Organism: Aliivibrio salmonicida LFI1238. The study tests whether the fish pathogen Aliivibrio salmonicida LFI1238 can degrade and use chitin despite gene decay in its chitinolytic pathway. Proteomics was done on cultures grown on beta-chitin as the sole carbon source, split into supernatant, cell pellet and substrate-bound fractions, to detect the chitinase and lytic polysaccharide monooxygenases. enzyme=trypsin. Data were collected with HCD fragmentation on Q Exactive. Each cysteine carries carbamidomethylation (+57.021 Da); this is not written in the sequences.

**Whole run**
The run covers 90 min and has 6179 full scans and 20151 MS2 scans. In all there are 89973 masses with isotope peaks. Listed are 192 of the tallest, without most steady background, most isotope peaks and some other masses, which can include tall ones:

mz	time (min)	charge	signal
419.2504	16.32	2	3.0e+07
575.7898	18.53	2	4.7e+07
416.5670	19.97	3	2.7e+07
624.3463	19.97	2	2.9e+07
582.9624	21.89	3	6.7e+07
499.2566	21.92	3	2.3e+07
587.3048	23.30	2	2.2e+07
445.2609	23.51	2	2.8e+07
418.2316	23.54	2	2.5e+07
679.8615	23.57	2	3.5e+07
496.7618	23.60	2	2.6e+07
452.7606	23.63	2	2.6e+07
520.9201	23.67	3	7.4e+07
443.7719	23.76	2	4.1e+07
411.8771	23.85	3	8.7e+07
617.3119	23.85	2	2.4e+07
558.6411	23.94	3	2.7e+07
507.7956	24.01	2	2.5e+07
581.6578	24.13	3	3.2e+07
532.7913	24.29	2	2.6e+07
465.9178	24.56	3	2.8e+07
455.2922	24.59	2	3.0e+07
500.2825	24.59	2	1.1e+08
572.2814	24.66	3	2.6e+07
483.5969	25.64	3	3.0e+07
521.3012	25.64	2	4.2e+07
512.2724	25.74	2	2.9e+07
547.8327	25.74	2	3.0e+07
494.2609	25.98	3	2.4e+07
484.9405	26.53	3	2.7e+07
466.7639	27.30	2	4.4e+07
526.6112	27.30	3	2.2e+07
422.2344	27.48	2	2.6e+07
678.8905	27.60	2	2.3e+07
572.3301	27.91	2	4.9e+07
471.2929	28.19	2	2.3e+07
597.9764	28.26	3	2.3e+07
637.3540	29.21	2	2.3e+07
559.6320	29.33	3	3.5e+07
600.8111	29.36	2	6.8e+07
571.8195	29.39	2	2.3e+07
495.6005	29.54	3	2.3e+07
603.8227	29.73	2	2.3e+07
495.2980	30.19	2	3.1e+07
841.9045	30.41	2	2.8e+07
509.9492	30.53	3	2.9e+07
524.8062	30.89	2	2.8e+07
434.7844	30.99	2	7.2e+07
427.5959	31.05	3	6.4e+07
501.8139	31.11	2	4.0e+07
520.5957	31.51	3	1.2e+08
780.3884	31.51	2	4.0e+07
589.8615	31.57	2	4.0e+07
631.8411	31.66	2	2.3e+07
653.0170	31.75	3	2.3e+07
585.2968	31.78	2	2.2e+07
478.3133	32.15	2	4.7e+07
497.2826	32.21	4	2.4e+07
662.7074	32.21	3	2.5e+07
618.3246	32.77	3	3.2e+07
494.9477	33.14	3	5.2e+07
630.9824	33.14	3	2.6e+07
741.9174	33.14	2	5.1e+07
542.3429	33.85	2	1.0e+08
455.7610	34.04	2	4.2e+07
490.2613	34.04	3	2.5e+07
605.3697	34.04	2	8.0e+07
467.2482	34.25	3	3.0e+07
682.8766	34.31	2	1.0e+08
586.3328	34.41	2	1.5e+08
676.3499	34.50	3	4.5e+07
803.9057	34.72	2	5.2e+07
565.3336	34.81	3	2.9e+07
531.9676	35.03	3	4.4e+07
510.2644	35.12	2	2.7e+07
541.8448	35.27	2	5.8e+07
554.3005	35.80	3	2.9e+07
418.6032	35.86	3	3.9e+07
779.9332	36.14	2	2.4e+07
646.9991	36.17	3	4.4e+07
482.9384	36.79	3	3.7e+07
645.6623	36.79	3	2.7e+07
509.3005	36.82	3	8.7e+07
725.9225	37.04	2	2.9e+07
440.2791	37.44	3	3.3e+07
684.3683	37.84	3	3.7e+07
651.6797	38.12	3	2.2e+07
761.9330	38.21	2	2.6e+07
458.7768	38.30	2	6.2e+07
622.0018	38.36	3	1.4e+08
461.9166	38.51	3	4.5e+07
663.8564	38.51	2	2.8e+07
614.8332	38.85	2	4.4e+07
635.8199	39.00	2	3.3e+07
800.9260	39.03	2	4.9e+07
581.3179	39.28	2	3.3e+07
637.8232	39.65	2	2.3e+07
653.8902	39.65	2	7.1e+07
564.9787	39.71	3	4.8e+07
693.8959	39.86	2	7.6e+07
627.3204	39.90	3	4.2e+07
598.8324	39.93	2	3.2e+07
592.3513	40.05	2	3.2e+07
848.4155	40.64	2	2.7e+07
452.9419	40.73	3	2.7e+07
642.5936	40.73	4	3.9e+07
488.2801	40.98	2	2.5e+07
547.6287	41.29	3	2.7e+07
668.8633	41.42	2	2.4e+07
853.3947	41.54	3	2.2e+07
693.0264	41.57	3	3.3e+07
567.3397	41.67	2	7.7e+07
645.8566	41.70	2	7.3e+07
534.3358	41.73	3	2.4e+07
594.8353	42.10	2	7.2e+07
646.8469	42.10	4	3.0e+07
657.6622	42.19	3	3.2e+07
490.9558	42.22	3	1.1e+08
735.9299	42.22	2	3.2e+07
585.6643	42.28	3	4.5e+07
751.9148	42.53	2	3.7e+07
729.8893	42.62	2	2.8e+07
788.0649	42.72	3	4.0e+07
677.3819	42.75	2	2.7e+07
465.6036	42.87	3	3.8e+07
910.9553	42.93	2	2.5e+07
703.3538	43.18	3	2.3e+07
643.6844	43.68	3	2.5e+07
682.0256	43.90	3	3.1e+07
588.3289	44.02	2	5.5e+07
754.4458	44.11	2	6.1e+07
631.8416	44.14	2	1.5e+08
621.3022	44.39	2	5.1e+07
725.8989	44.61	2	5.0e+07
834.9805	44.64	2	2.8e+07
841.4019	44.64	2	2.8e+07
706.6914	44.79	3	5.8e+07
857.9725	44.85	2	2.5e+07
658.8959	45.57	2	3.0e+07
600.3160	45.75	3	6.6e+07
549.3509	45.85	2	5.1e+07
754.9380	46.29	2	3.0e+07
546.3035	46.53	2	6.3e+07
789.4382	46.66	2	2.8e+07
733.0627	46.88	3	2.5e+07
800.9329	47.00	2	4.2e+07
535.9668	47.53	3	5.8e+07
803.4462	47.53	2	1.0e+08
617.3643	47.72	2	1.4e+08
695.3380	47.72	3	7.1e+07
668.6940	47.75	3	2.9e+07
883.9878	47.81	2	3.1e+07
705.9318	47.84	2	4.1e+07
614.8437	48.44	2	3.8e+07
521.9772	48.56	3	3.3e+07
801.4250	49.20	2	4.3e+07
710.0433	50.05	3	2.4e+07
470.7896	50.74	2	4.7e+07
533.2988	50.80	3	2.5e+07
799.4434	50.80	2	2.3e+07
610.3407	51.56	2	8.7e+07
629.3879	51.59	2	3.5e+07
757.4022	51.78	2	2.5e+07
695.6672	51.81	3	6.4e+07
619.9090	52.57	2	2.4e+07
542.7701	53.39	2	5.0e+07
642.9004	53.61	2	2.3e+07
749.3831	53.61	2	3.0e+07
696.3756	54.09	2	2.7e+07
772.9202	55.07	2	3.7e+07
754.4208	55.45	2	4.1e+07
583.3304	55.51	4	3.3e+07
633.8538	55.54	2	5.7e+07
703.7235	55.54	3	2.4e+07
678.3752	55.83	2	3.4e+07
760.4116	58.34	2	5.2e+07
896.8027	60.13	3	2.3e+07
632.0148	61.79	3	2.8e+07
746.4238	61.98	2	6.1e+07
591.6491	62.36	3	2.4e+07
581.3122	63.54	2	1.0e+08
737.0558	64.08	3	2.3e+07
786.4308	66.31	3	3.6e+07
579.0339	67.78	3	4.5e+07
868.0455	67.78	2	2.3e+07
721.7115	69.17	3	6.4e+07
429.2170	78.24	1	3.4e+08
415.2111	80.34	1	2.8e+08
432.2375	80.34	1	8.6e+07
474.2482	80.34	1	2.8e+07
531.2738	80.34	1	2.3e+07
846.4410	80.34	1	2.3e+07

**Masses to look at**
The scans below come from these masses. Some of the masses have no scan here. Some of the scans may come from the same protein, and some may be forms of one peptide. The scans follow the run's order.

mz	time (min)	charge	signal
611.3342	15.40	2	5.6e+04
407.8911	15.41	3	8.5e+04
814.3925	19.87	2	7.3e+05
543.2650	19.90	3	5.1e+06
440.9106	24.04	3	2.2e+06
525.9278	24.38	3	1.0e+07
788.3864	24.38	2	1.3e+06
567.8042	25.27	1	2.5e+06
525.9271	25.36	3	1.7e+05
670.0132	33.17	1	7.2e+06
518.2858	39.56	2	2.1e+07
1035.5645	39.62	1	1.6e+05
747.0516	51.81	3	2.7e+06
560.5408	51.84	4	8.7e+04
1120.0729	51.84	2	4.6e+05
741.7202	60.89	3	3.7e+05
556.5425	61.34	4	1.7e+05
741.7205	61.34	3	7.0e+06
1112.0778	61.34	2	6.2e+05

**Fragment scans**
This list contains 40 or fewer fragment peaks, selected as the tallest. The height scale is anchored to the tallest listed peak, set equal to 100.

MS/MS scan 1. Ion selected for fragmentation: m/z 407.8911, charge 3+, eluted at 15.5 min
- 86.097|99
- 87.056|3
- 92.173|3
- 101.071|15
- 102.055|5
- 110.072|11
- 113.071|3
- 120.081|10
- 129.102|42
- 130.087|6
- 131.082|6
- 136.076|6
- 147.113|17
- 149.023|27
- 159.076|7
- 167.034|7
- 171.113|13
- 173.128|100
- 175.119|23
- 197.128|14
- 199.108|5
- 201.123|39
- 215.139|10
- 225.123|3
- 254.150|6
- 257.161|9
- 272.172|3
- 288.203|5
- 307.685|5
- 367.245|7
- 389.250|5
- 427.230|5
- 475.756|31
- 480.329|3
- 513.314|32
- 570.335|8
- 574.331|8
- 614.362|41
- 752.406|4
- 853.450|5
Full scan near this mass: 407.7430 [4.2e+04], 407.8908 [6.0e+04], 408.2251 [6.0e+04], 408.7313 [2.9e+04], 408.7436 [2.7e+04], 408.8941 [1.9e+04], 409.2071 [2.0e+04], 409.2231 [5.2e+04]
Candidates, best first: {"ASLPTNTSKFR": "99%"}
Peaks accounted for: y1 175.119 | y6 752.406 | y7 853.450 | y7 2+ 427.230 | y8 2+ 475.756 | b2 159.076 | b3-H2O 254.150 | a2 131.082 | imm(L/I) 86.097 | imm(N) 87.056 | imm(F) 120.081

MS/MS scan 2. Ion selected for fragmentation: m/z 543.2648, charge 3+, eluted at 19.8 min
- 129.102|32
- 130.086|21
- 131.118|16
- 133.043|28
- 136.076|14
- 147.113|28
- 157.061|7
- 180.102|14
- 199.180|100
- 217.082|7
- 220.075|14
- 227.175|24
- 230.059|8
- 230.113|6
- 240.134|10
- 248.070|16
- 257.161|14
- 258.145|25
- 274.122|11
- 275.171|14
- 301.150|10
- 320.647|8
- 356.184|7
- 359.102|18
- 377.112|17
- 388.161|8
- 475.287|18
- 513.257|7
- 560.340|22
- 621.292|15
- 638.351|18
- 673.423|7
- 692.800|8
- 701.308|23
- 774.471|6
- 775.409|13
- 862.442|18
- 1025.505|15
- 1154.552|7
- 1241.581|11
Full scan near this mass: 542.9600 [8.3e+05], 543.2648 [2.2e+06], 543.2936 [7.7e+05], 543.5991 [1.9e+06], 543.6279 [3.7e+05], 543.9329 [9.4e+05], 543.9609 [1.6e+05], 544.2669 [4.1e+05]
Candidates, best first: {"ILCSEYSHYSIQK": "99%"}
Peaks accounted for: y1 147.113 | y2 275.171 | y4 475.287 | y5 638.351 | y6 775.409 | y7 862.442 | y8 1025.505 | y8 2+ 513.257 | y9 1154.552 | y10 1241.581 | y10 2+ 621.292 | y11 2+ 701.308 | b2 227.175 | y1-H2O 129.102 | y1-NH3 130.086 | y2-H2O 257.161 | y2-NH3 258.145 | y11-NH3 2+ 692.800 | a2 199.180 | int. SE 217.082 | int. CS-CO 220.075 | int. CS-H2O 230.059 | int. CS 248.070 | int. LC 274.122 | int. CSE-H2O 359.102 | int. CSE 377.112 | int. YSH 388.161 | imm(C(cam)) 133.043 | imm(Y) 136.076

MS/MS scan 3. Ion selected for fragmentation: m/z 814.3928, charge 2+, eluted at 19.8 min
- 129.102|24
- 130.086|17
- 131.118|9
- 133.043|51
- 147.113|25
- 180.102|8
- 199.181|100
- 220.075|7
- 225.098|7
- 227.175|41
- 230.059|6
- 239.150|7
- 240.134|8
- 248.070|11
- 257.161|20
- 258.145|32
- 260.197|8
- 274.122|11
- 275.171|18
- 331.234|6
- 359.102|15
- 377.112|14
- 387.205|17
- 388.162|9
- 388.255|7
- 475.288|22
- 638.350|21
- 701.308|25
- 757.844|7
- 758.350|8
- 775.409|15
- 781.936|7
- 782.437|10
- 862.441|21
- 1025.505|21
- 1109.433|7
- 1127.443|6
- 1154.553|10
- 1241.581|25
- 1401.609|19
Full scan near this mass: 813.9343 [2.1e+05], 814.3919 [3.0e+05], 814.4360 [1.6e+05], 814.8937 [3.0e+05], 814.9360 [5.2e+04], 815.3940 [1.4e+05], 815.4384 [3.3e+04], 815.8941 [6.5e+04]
Same neutral mass as scan 2, in a different charge state and at about the same time. Shared peaks include that scan's y4, y5, y6, y7, y8, y9, y10 and y11 2+.
Candidates, best first: {"ILCSEYSHYSIQK": "99%"}
Peaks accounted for: y1 147.113 | y2 275.171 | y3 388.255 | y4 475.288 | y5 638.350 | y6 775.409 | y7 862.441 | y8 1025.505 | y9 1154.553 | y10 1241.581 | y11 1401.609 | y11 2+ 701.308 | y12 2+ 757.844 | b2 227.175 | b3 387.205 | y1-H2O 129.102 | y1-NH3 130.086 | y2-H2O 257.161 | y2-NH3 258.145 | a2 199.181 | int. CS-CO 220.075 | int. SH 225.098 | int. CS-H2O 230.059 | int. CS 248.070 | int. LC 274.122 | int. CSE-H2O 359.102 | int. CSE 377.112 | int. YSH 388.162 | imm(C(cam)) 133.043 | y12 2+ isotope 758.350

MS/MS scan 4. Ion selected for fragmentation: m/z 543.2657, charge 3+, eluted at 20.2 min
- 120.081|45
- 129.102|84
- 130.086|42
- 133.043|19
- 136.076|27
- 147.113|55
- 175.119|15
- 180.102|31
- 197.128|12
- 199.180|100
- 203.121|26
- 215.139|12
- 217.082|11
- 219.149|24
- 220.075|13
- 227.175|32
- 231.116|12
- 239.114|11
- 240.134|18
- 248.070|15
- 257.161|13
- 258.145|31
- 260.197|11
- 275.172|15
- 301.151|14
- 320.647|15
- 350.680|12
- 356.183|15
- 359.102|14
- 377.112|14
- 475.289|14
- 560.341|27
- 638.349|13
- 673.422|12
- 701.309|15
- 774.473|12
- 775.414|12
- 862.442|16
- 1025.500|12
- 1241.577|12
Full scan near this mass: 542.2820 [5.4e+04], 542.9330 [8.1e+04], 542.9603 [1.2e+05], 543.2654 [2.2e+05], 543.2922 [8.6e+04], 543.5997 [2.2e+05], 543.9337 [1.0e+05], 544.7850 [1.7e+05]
The same precursor as scan 2 and at about the same time. Recurring here: that scan's y2, y4, y5, y6, y7, y8, y10 and y11 2+.
Candidates, best first: {"ILCSEYSHYSIQK": "99%"}
Peaks accounted for: y1 147.113 | y2 275.172 | y4 475.289 | y5 638.349 | y6 775.414 | y7 862.442 | y8 1025.500 | y10 1241.577 | y11 2+ 701.309 | b2 227.175 | y1-H2O 129.102 | y1-NH3 130.086 | y2-H2O 257.161 | y2-NH3 258.145 | a2 199.180 | int. SE 217.082 | int. CS-CO 220.075 | int. CS 248.070 | int. CSE-H2O 359.102 | int. CSE 377.112 | imm(C(cam)) 133.043 | imm(Y) 136.076

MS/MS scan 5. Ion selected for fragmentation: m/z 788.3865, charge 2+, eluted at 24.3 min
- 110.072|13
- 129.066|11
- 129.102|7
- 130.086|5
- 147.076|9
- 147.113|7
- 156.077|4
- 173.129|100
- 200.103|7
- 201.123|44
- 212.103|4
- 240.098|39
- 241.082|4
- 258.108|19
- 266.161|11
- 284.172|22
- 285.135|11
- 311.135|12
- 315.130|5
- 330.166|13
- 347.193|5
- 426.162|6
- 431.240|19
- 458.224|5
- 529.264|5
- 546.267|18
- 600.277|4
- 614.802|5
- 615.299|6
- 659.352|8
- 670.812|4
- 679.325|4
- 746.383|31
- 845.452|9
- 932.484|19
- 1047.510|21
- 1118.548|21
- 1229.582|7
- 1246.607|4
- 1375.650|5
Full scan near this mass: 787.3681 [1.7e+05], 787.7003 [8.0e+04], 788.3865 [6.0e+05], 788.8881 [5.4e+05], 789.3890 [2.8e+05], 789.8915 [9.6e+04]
Candidates, best first: {"SIEQADSVSIDFHK": "99%"}
Peaks accounted for: y1 147.113 | y2 284.172 | y3 431.240 | y4 546.267 | y5 659.352 | y6 746.383 | y7 845.452 | y8 932.484 | y9 1047.510 | y10 1118.548 | y11 1246.607 | y12 1375.650 | b2 201.123 | b3 330.166 | b4 458.224 | b5 529.264 | y1-H2O 129.102 | y1-NH3 130.086 | y2-H2O 266.161 | y11-NH3 1229.582 | y11-H2O 2+ 614.802 | y11-NH3 2+ 615.299 | y12-H2O 2+ 679.325 | a2 173.129 | int. QA 200.103 | int. EQ-H2O 240.098 | int. EQ 258.108 | int. FH 285.135 | int. QAD 315.130 | imm(H) 110.072

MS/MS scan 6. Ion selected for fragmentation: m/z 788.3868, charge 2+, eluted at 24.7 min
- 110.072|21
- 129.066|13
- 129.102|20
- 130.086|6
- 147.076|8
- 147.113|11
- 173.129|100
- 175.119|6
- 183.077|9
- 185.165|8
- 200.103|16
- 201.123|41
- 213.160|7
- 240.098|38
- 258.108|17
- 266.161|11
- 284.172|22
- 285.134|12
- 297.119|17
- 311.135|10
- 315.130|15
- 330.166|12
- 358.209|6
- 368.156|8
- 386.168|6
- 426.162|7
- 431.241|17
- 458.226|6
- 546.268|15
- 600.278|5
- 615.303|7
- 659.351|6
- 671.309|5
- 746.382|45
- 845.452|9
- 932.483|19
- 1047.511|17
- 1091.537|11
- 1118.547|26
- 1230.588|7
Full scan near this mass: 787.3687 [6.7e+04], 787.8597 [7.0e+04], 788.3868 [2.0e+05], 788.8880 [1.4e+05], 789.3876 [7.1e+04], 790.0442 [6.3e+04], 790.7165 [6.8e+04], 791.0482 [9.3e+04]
The same precursor as scan 5 and at about the same time. The peaks in common include scan 5's y3, y4, y5, y6, y7, y8, y9 and y10.
Candidates, best first: {"SIEQADSVSIDFHK": "99%"}
Peaks accounted for: y1 147.113 | y2 284.172 | y3 431.241 | y4 546.268 | y5 659.351 | y6 746.382 | y7 845.452 | y8 932.483 | y9 1047.511 | y10 1118.547 | b2 201.123 | b3 330.166 | b4 458.226 | y1-H2O 129.102 | y1-NH3 130.086 | y2-H2O 266.161 | a2 173.129 | int. QA 200.103 | int. EQ-H2O 240.098 | int. EQ 258.108 | int. FH 285.134 | int. QAD 315.130 | imm(H) 110.072

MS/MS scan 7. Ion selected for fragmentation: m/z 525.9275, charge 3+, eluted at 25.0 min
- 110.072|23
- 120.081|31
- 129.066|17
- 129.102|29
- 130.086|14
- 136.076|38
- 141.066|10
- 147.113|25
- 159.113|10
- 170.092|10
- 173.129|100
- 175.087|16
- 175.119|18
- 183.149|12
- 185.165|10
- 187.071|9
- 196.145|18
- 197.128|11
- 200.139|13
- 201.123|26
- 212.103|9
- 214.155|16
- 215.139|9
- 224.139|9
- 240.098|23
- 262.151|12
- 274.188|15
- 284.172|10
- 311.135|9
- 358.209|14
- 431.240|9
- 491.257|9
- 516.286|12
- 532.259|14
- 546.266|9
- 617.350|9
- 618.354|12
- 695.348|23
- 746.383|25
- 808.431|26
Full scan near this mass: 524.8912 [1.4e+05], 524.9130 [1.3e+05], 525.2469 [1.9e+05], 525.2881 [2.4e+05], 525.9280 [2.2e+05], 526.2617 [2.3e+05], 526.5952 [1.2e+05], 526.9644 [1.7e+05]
Same neutral mass as scan 6, in a different charge state and at about the same time. Recurring here: that scan's b2, y1, y2, y3, y4 and y6.
Candidates, best first: {"SIEQADSVSIDFHK": "90%"}
Peaks accounted for: y1 147.113 | y2 284.172 | y3 431.240 | y4 546.266 | y6 746.383 | b2 201.123 | y1-H2O 129.102 | y1-NH3 130.086 | a2 173.129 | imm(H) 110.072 | imm(F) 120.081

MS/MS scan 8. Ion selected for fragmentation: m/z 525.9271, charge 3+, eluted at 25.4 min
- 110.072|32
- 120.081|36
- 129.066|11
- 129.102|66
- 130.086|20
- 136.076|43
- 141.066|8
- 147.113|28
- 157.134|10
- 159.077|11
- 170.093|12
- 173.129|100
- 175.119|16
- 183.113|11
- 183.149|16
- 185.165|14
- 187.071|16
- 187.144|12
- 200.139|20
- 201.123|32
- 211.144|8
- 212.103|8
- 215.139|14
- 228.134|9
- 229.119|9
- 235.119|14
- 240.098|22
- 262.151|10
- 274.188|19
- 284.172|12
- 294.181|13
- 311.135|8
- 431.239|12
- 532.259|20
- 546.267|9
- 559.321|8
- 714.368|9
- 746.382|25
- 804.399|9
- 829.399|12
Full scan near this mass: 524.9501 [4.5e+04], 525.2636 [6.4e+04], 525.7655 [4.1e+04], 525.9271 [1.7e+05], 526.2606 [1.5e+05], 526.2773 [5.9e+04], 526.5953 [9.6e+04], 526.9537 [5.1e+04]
Same neutral mass as scan 6, in a different charge state. Shared peaks include scan 6's b2, y1, y2, y3, y4 and y6.
Candidates, best first: {"SIEQADSVSIDFHK": "90%"}
Peaks accounted for: y1 147.113 | y2 284.172 | y3 431.239 | y4 546.267 | y6 746.382 | b2 201.123 | y1-H2O 129.102 | y1-NH3 130.086 | b2-H2O 183.113 | a2 173.129 | int. AD-CO 159.077 | int. AD 187.071 | int. ID 229.119 | imm(H) 110.072 | imm(F) 120.081

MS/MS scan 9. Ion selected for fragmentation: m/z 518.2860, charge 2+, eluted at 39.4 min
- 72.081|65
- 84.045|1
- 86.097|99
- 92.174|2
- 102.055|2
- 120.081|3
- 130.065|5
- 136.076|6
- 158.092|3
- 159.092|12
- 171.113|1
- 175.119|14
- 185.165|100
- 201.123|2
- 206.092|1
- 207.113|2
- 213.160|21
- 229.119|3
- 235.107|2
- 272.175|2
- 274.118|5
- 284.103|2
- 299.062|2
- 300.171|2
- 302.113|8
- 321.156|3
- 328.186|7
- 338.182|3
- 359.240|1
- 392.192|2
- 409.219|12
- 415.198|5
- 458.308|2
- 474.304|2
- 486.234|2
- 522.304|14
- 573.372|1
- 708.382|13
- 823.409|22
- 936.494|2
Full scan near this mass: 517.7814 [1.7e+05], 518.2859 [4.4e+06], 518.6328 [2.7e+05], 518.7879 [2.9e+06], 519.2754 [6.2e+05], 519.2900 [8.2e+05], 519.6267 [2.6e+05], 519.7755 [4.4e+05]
Candidates, best first: {"VIDWLAYR": "99%"}
Peaks accounted for: y1 175.119 | y2 338.182 | y3 409.219 | y4 522.304 | y5 708.382 | y6 823.409 | y7 936.494 | b2 213.160 | b3 328.186 | y1-NH3 158.092 | y2-NH3 321.156 | y3-NH3 392.192 | a2 185.165 | int. ID-CO 201.123 | int. AY-CO 207.113 | int. ID 229.119 | int. AY 235.107 | int. WL-CO 272.175 | int. DW-CO 274.118 | int. WL 300.171 | int. DW 302.113 | int. IDW 415.198 | int. DWLA 486.234 | imm(V) 72.081 | imm(L/I) 86.097 | imm(Y) 136.076 | imm(W) 159.092

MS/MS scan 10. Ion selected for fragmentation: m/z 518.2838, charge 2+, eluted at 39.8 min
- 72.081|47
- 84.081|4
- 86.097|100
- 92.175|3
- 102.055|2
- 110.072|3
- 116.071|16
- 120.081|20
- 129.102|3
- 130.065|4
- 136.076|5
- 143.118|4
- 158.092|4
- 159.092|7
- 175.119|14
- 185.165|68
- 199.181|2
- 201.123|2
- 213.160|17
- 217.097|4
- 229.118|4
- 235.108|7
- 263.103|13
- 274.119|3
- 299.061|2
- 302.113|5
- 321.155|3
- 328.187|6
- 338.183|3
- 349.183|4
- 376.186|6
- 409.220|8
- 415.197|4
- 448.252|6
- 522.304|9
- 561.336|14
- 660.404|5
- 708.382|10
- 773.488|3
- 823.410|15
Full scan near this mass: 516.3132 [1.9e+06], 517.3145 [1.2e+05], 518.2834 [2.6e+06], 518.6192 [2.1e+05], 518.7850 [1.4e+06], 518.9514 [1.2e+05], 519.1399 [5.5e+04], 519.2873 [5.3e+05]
The same precursor as scan 9 and at about the same time. Recurring here: scan 9's b2, b3, y1, y2, y3, y4, y5 and y6.
Candidates, best first: {"VIDWLAYR": "99%"}
Peaks accounted for: y1 175.119 | y2 338.183 | y3 409.220 | y4 522.304 | y5 708.382 | y6 823.410 | b2 213.160 | b3 328.187 | y1-NH3 158.092 | y2-NH3 321.155 | a2 185.165 | int. ID-CO 201.123 | int. ID 229.118 | int. AY 235.108 | int. DW-CO 274.119 | int. DW 302.113 | int. IDW 415.197 | imm(V) 72.081 | imm(L/I) 86.097 | imm(Y) 136.076 | imm(W) 159.092

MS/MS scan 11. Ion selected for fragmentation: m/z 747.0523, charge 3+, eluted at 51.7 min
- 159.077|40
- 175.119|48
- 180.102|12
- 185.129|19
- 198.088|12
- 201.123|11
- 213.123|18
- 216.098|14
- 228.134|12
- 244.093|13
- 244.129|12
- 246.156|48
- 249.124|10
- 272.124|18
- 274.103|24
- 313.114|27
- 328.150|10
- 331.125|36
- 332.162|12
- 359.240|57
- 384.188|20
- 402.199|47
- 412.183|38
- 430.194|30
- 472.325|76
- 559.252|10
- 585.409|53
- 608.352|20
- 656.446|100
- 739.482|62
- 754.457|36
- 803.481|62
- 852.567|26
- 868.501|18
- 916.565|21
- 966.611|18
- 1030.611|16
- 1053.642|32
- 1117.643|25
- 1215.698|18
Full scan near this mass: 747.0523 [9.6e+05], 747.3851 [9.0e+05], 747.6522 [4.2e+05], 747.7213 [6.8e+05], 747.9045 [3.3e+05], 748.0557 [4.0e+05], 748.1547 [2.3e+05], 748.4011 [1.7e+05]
Candidates, best first: {"SADGVFTTGGTQSNLM[Oxidation]ALLLAR": "99%"}
Peaks accounted for: y1 175.119 | y2 246.156 | y3 359.240 | y4 472.325 | y5 585.409 | y6 656.446 | y7 803.481 | y8 916.565 | y9 1030.611 | y10 1117.643 | b2 159.077 | b3 274.103 | b4 331.125 | b5 430.194 | y7-CH4SO 739.482 | y8-CH4SO 852.567 | y9-CH4SO 966.611 | y10-CH4SO 1053.642 | b4-H2O 313.114 | b5-H2O 412.183 | b6-H2O 559.252 | a5 402.199 | int. AL 185.129 | int. QS-H2O 198.088 | int. QS 216.098 | int. NL 228.134 | int. ADG 244.093 | int. FT 249.124 | int. DGV 272.124 | int. LM[Oxidation]A 332.162

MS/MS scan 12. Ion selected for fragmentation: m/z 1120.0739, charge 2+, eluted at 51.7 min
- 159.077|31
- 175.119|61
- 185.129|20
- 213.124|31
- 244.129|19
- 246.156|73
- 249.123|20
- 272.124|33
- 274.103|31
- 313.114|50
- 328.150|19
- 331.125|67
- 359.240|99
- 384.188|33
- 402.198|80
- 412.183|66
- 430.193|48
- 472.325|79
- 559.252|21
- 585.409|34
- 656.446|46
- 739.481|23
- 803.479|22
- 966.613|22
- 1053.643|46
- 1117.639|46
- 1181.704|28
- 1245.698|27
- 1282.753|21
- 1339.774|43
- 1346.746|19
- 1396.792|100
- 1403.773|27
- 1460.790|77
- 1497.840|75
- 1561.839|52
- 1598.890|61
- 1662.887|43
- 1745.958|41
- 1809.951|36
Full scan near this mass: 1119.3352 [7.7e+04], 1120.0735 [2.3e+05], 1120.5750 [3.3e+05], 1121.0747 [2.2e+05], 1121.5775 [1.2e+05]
Same neutral mass as scan 11, in a different charge state and at about the same time. Shared peaks include scan 11's y1, y2, y3, y4, y5, y6, y7 and y10.
Candidates, best first: {"SADGVFTTGGTQSNLM[Oxidation]ALLLAR": "99%"}
Peaks accounted for: y1 175.119 | y2 246.156 | y3 359.240 | y4 472.325 | y5 585.409 | y6 656.446 | y7 803.479 | y10 1117.639 | y11 1245.698 | y12 1346.746 | y13 1403.773 | y14 1460.790 | y15 1561.839 | y16 1662.887 | y17 1809.951 | b2 159.077 | b3 274.103 | b4 331.125 | b5 430.193 | y7-CH4SO 739.481 | y9-CH4SO 966.613 | y10-CH4SO 1053.643 | y11-CH4SO 1181.704 | y12-CH4SO 1282.753 | y13-CH4SO 1339.774 | y14-CH4SO 1396.792 | y15-CH4SO 1497.840 | y16-CH4SO 1598.890 | y17-CH4SO 1745.958 | b4-H2O 313.114 | b5-H2O 412.183 | b6-H2O 559.252 | a5 402.198 | int. AL 185.129 | int. FT 249.123 | int. DGV 272.124

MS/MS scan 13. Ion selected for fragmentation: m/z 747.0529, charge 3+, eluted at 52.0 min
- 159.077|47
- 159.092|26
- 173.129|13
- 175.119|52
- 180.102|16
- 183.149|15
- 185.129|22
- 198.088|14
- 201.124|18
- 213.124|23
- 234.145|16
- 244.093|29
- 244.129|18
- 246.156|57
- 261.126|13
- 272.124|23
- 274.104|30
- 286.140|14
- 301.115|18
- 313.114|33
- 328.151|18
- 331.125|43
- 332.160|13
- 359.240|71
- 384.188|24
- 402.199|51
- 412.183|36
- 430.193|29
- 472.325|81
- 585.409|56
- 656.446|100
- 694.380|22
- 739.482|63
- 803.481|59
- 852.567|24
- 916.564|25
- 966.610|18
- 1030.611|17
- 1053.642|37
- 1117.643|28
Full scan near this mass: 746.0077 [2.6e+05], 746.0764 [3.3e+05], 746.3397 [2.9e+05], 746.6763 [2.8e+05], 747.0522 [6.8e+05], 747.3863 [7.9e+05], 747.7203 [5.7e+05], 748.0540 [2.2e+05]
The same precursor as scan 11 and at about the same time. The peaks in common include that scan's y3, y4, y5, y6, y7, y8, y9 and y10.
Candidates, best first: {"SADGVFTTGGTQSNLM[Oxidation]ALLLAR": "99%"}
Peaks accounted for: y1 175.119 | y2 246.156 | y3 359.240 | y4 472.325 | y5 585.409 | y6 656.446 | y7 803.481 | y8 916.564 | y9 1030.611 | y10 1117.643 | b2 159.077 | b3 274.104 | b4 331.125 | b5 430.193 | y7-CH4SO 739.482 | y8-CH4SO 852.567 | y9-CH4SO 966.610 | y10-CH4SO 1053.642 | b4-H2O 313.114 | b5-H2O 412.183 | a5 402.199 | int. AL 185.129 | int. ADG 244.093 | int. LM[Oxidation] 261.126 | int. DGV 272.124

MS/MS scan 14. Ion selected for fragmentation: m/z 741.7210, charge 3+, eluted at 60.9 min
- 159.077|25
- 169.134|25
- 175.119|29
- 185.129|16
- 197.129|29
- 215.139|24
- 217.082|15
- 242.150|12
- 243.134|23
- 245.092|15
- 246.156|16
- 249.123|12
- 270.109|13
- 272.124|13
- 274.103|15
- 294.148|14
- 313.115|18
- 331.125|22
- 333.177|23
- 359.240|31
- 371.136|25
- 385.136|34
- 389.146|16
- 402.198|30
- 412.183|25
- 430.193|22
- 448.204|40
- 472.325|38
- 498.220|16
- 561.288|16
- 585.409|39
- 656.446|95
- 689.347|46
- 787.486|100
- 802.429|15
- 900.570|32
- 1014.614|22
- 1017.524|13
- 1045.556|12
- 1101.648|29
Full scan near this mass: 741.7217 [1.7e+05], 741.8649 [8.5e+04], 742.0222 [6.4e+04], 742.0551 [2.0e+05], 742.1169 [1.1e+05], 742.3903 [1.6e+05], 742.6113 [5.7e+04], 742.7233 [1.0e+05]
Relative to scan 12, the neutral mass is about 15.99 Da lighter. The peaks in common include that scan's b4, b5, y1, y2, y3, y4, y5 and y6. Shifted by that mass: that scan's y7 to 787.486, y10 to 1101.648.
Candidates, best first: {"SADGVFTTGGTQSNLMALLLAR": "99%"}
Peaks accounted for: y1 175.119 | y2 246.156 | y3 359.240 | y4 472.325 | y5 585.409 | y6 656.446 | y7 787.486 | y8 900.570 | y9 1014.614 | y10 1101.648 | b2 159.077 | b3 274.103 | b4 331.125 | b5 430.193 | b4-H2O 313.115 | b5-H2O 412.183 | a5 402.198 | int. AL 185.129 | int. FT 249.123 | int. DGV 272.124

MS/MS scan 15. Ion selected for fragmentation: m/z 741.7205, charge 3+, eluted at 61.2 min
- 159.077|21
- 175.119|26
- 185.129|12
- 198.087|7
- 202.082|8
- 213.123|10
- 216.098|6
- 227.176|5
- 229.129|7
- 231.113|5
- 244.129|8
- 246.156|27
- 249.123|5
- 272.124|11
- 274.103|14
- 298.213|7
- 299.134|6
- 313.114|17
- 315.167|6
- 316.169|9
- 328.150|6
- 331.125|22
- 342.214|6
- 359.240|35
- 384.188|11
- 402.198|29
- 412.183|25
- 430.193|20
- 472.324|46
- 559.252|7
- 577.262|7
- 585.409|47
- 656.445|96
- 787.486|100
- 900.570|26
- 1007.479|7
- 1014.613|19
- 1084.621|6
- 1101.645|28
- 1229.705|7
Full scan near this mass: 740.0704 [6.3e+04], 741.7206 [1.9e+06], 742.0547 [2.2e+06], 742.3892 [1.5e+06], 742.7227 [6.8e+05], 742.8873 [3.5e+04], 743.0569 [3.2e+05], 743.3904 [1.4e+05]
The same precursor as scan 14 and at about the same time. The peaks in common include scan 14's y3, y4, y5, y6, y7, y8, y9 and y10.
Candidates, best first: {"SADGVFTTGGTQSNLMALLLAR": "99%"}
Peaks accounted for: y1 175.119 | y2 246.156 | y3 359.240 | y4 472.324 | y5 585.409 | y6 656.445 | y7 787.486 | y8 900.570 | y9 1014.613 | y10 1101.645 | y11 1229.705 | b2 159.077 | b3 274.103 | b4 331.125 | b5 430.193 | b6 577.262 | y2-NH3 229.129 | y3-NH3 342.214 | y10-NH3 1084.621 | b4-H2O 313.114 | b5-H2O 412.183 | b6-H2O 559.252 | a5 402.198 | int. AL 185.129 | int. QS-H2O 198.087 | int. SN 202.082 | int. QS 216.098 | int. LL 227.176 | int. FT-H2O 231.113 | int. FT 249.123 | int. DGV 272.124 | int. ALL 298.213 | int. SNL 315.167 | int. LMA 316.169

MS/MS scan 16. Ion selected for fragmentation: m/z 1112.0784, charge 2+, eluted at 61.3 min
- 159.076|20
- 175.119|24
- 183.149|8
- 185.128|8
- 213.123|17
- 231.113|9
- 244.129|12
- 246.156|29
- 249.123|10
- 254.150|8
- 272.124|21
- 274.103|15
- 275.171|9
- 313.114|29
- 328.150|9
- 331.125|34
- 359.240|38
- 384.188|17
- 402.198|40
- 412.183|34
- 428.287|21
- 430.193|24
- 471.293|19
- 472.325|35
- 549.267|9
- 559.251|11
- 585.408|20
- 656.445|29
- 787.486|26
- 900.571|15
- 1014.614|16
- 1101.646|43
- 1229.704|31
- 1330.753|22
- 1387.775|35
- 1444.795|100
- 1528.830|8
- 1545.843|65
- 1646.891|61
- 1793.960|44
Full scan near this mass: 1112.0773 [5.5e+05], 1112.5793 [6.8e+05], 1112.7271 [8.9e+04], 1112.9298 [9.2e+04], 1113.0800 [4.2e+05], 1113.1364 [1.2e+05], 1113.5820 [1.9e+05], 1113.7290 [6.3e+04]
The same neutral mass as scan 14, at another charge and at about the same time. Shared peaks include scan 14's y3, y4, y5, y6, y7, y8, y9 and y10.
Candidates, best first: {"SADGVFTTGGTQSNLMALLLAR": "99%"}
Peaks accounted for: y1 175.119 | y2 246.156 | y3 359.240 | y4 472.325 | y5 585.408 | y6 656.445 | y7 787.486 | y8 900.571 | y9 1014.614 | y10 1101.646 | y11 1229.704 | y12 1330.753 | y13 1387.775 | y14 1444.795 | y15 1545.843 | y16 1646.891 | y17 1793.960 | b2 159.076 | b3 274.103 | b4 331.125 | b5 430.193 | b4-H2O 313.114 | b5-H2O 412.183 | b6-H2O 559.251 | a5 402.198 | int. AL 185.128 | int. FT-H2O 231.113 | int. FT 249.123 | int. DGV 272.124

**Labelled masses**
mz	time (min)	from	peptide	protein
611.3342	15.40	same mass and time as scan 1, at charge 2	ASLPTNTSKFR	L-2,4-diaminobutyrate decarboxylase (B6EP92)
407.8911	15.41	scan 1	ASLPTNTSKFR	L-2,4-diaminobutyrate decarboxylase (B6EP92)
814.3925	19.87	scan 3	ILCSEYSHYSIQK	L-2,4-diaminobutyrate decarboxylase (B6EP92)
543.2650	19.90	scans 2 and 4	ILCSEYSHYSIQK	L-2,4-diaminobutyrate decarboxylase (B6EP92)
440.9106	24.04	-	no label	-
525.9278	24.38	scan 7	SIEQADSVSIDFHK	L-2,4-diaminobutyrate decarboxylase (B6EP92)
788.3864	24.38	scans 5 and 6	SIEQADSVSIDFHK	L-2,4-diaminobutyrate decarboxylase (B6EP92)
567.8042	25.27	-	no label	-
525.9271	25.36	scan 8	SIEQADSVSIDFHK	L-2,4-diaminobutyrate decarboxylase (B6EP92)
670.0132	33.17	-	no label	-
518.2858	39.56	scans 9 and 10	VIDWLAYR	L-2,4-diaminobutyrate decarboxylase (B6EP92)
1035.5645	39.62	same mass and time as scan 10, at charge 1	VIDWLAYR	L-2,4-diaminobutyrate decarboxylase (B6EP92)
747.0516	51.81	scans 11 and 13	SADGVFTTGGTQSNLM[Oxidation]ALLLAR	L-2,4-diaminobutyrate decarboxylase (B6EP92)
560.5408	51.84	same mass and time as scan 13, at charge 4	SADGVFTTGGTQSNLM[Oxidation]ALLLAR	L-2,4-diaminobutyrate decarboxylase (B6EP92)
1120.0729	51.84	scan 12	SADGVFTTGGTQSNLM[Oxidation]ALLLAR	L-2,4-diaminobutyrate decarboxylase (B6EP92)
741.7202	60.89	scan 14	SADGVFTTGGTQSNLMALLLAR	L-2,4-diaminobutyrate decarboxylase (B6EP92)
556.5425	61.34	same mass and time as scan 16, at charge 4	SADGVFTTGGTQSNLMALLLAR	L-2,4-diaminobutyrate decarboxylase (B6EP92)
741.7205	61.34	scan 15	SADGVFTTGGTQSNLMALLLAR	L-2,4-diaminobutyrate decarboxylase (B6EP92)
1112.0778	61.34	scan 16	SADGVFTTGGTQSNLMALLLAR	L-2,4-diaminobutyrate decarboxylase (B6EP92)

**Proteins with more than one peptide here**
- Scans 1, 2, 3, 4, 5, 6, 7, 8, 9, 10, 11, 12, 13, 14, 15 and 16: 5 peptides of L-2,4-diaminobutyrate decarboxylase (VSAL_I0134, B6EP92). These scans cover residues 147-154, 160-181, 194-217 and 313-326 of its 515 residues.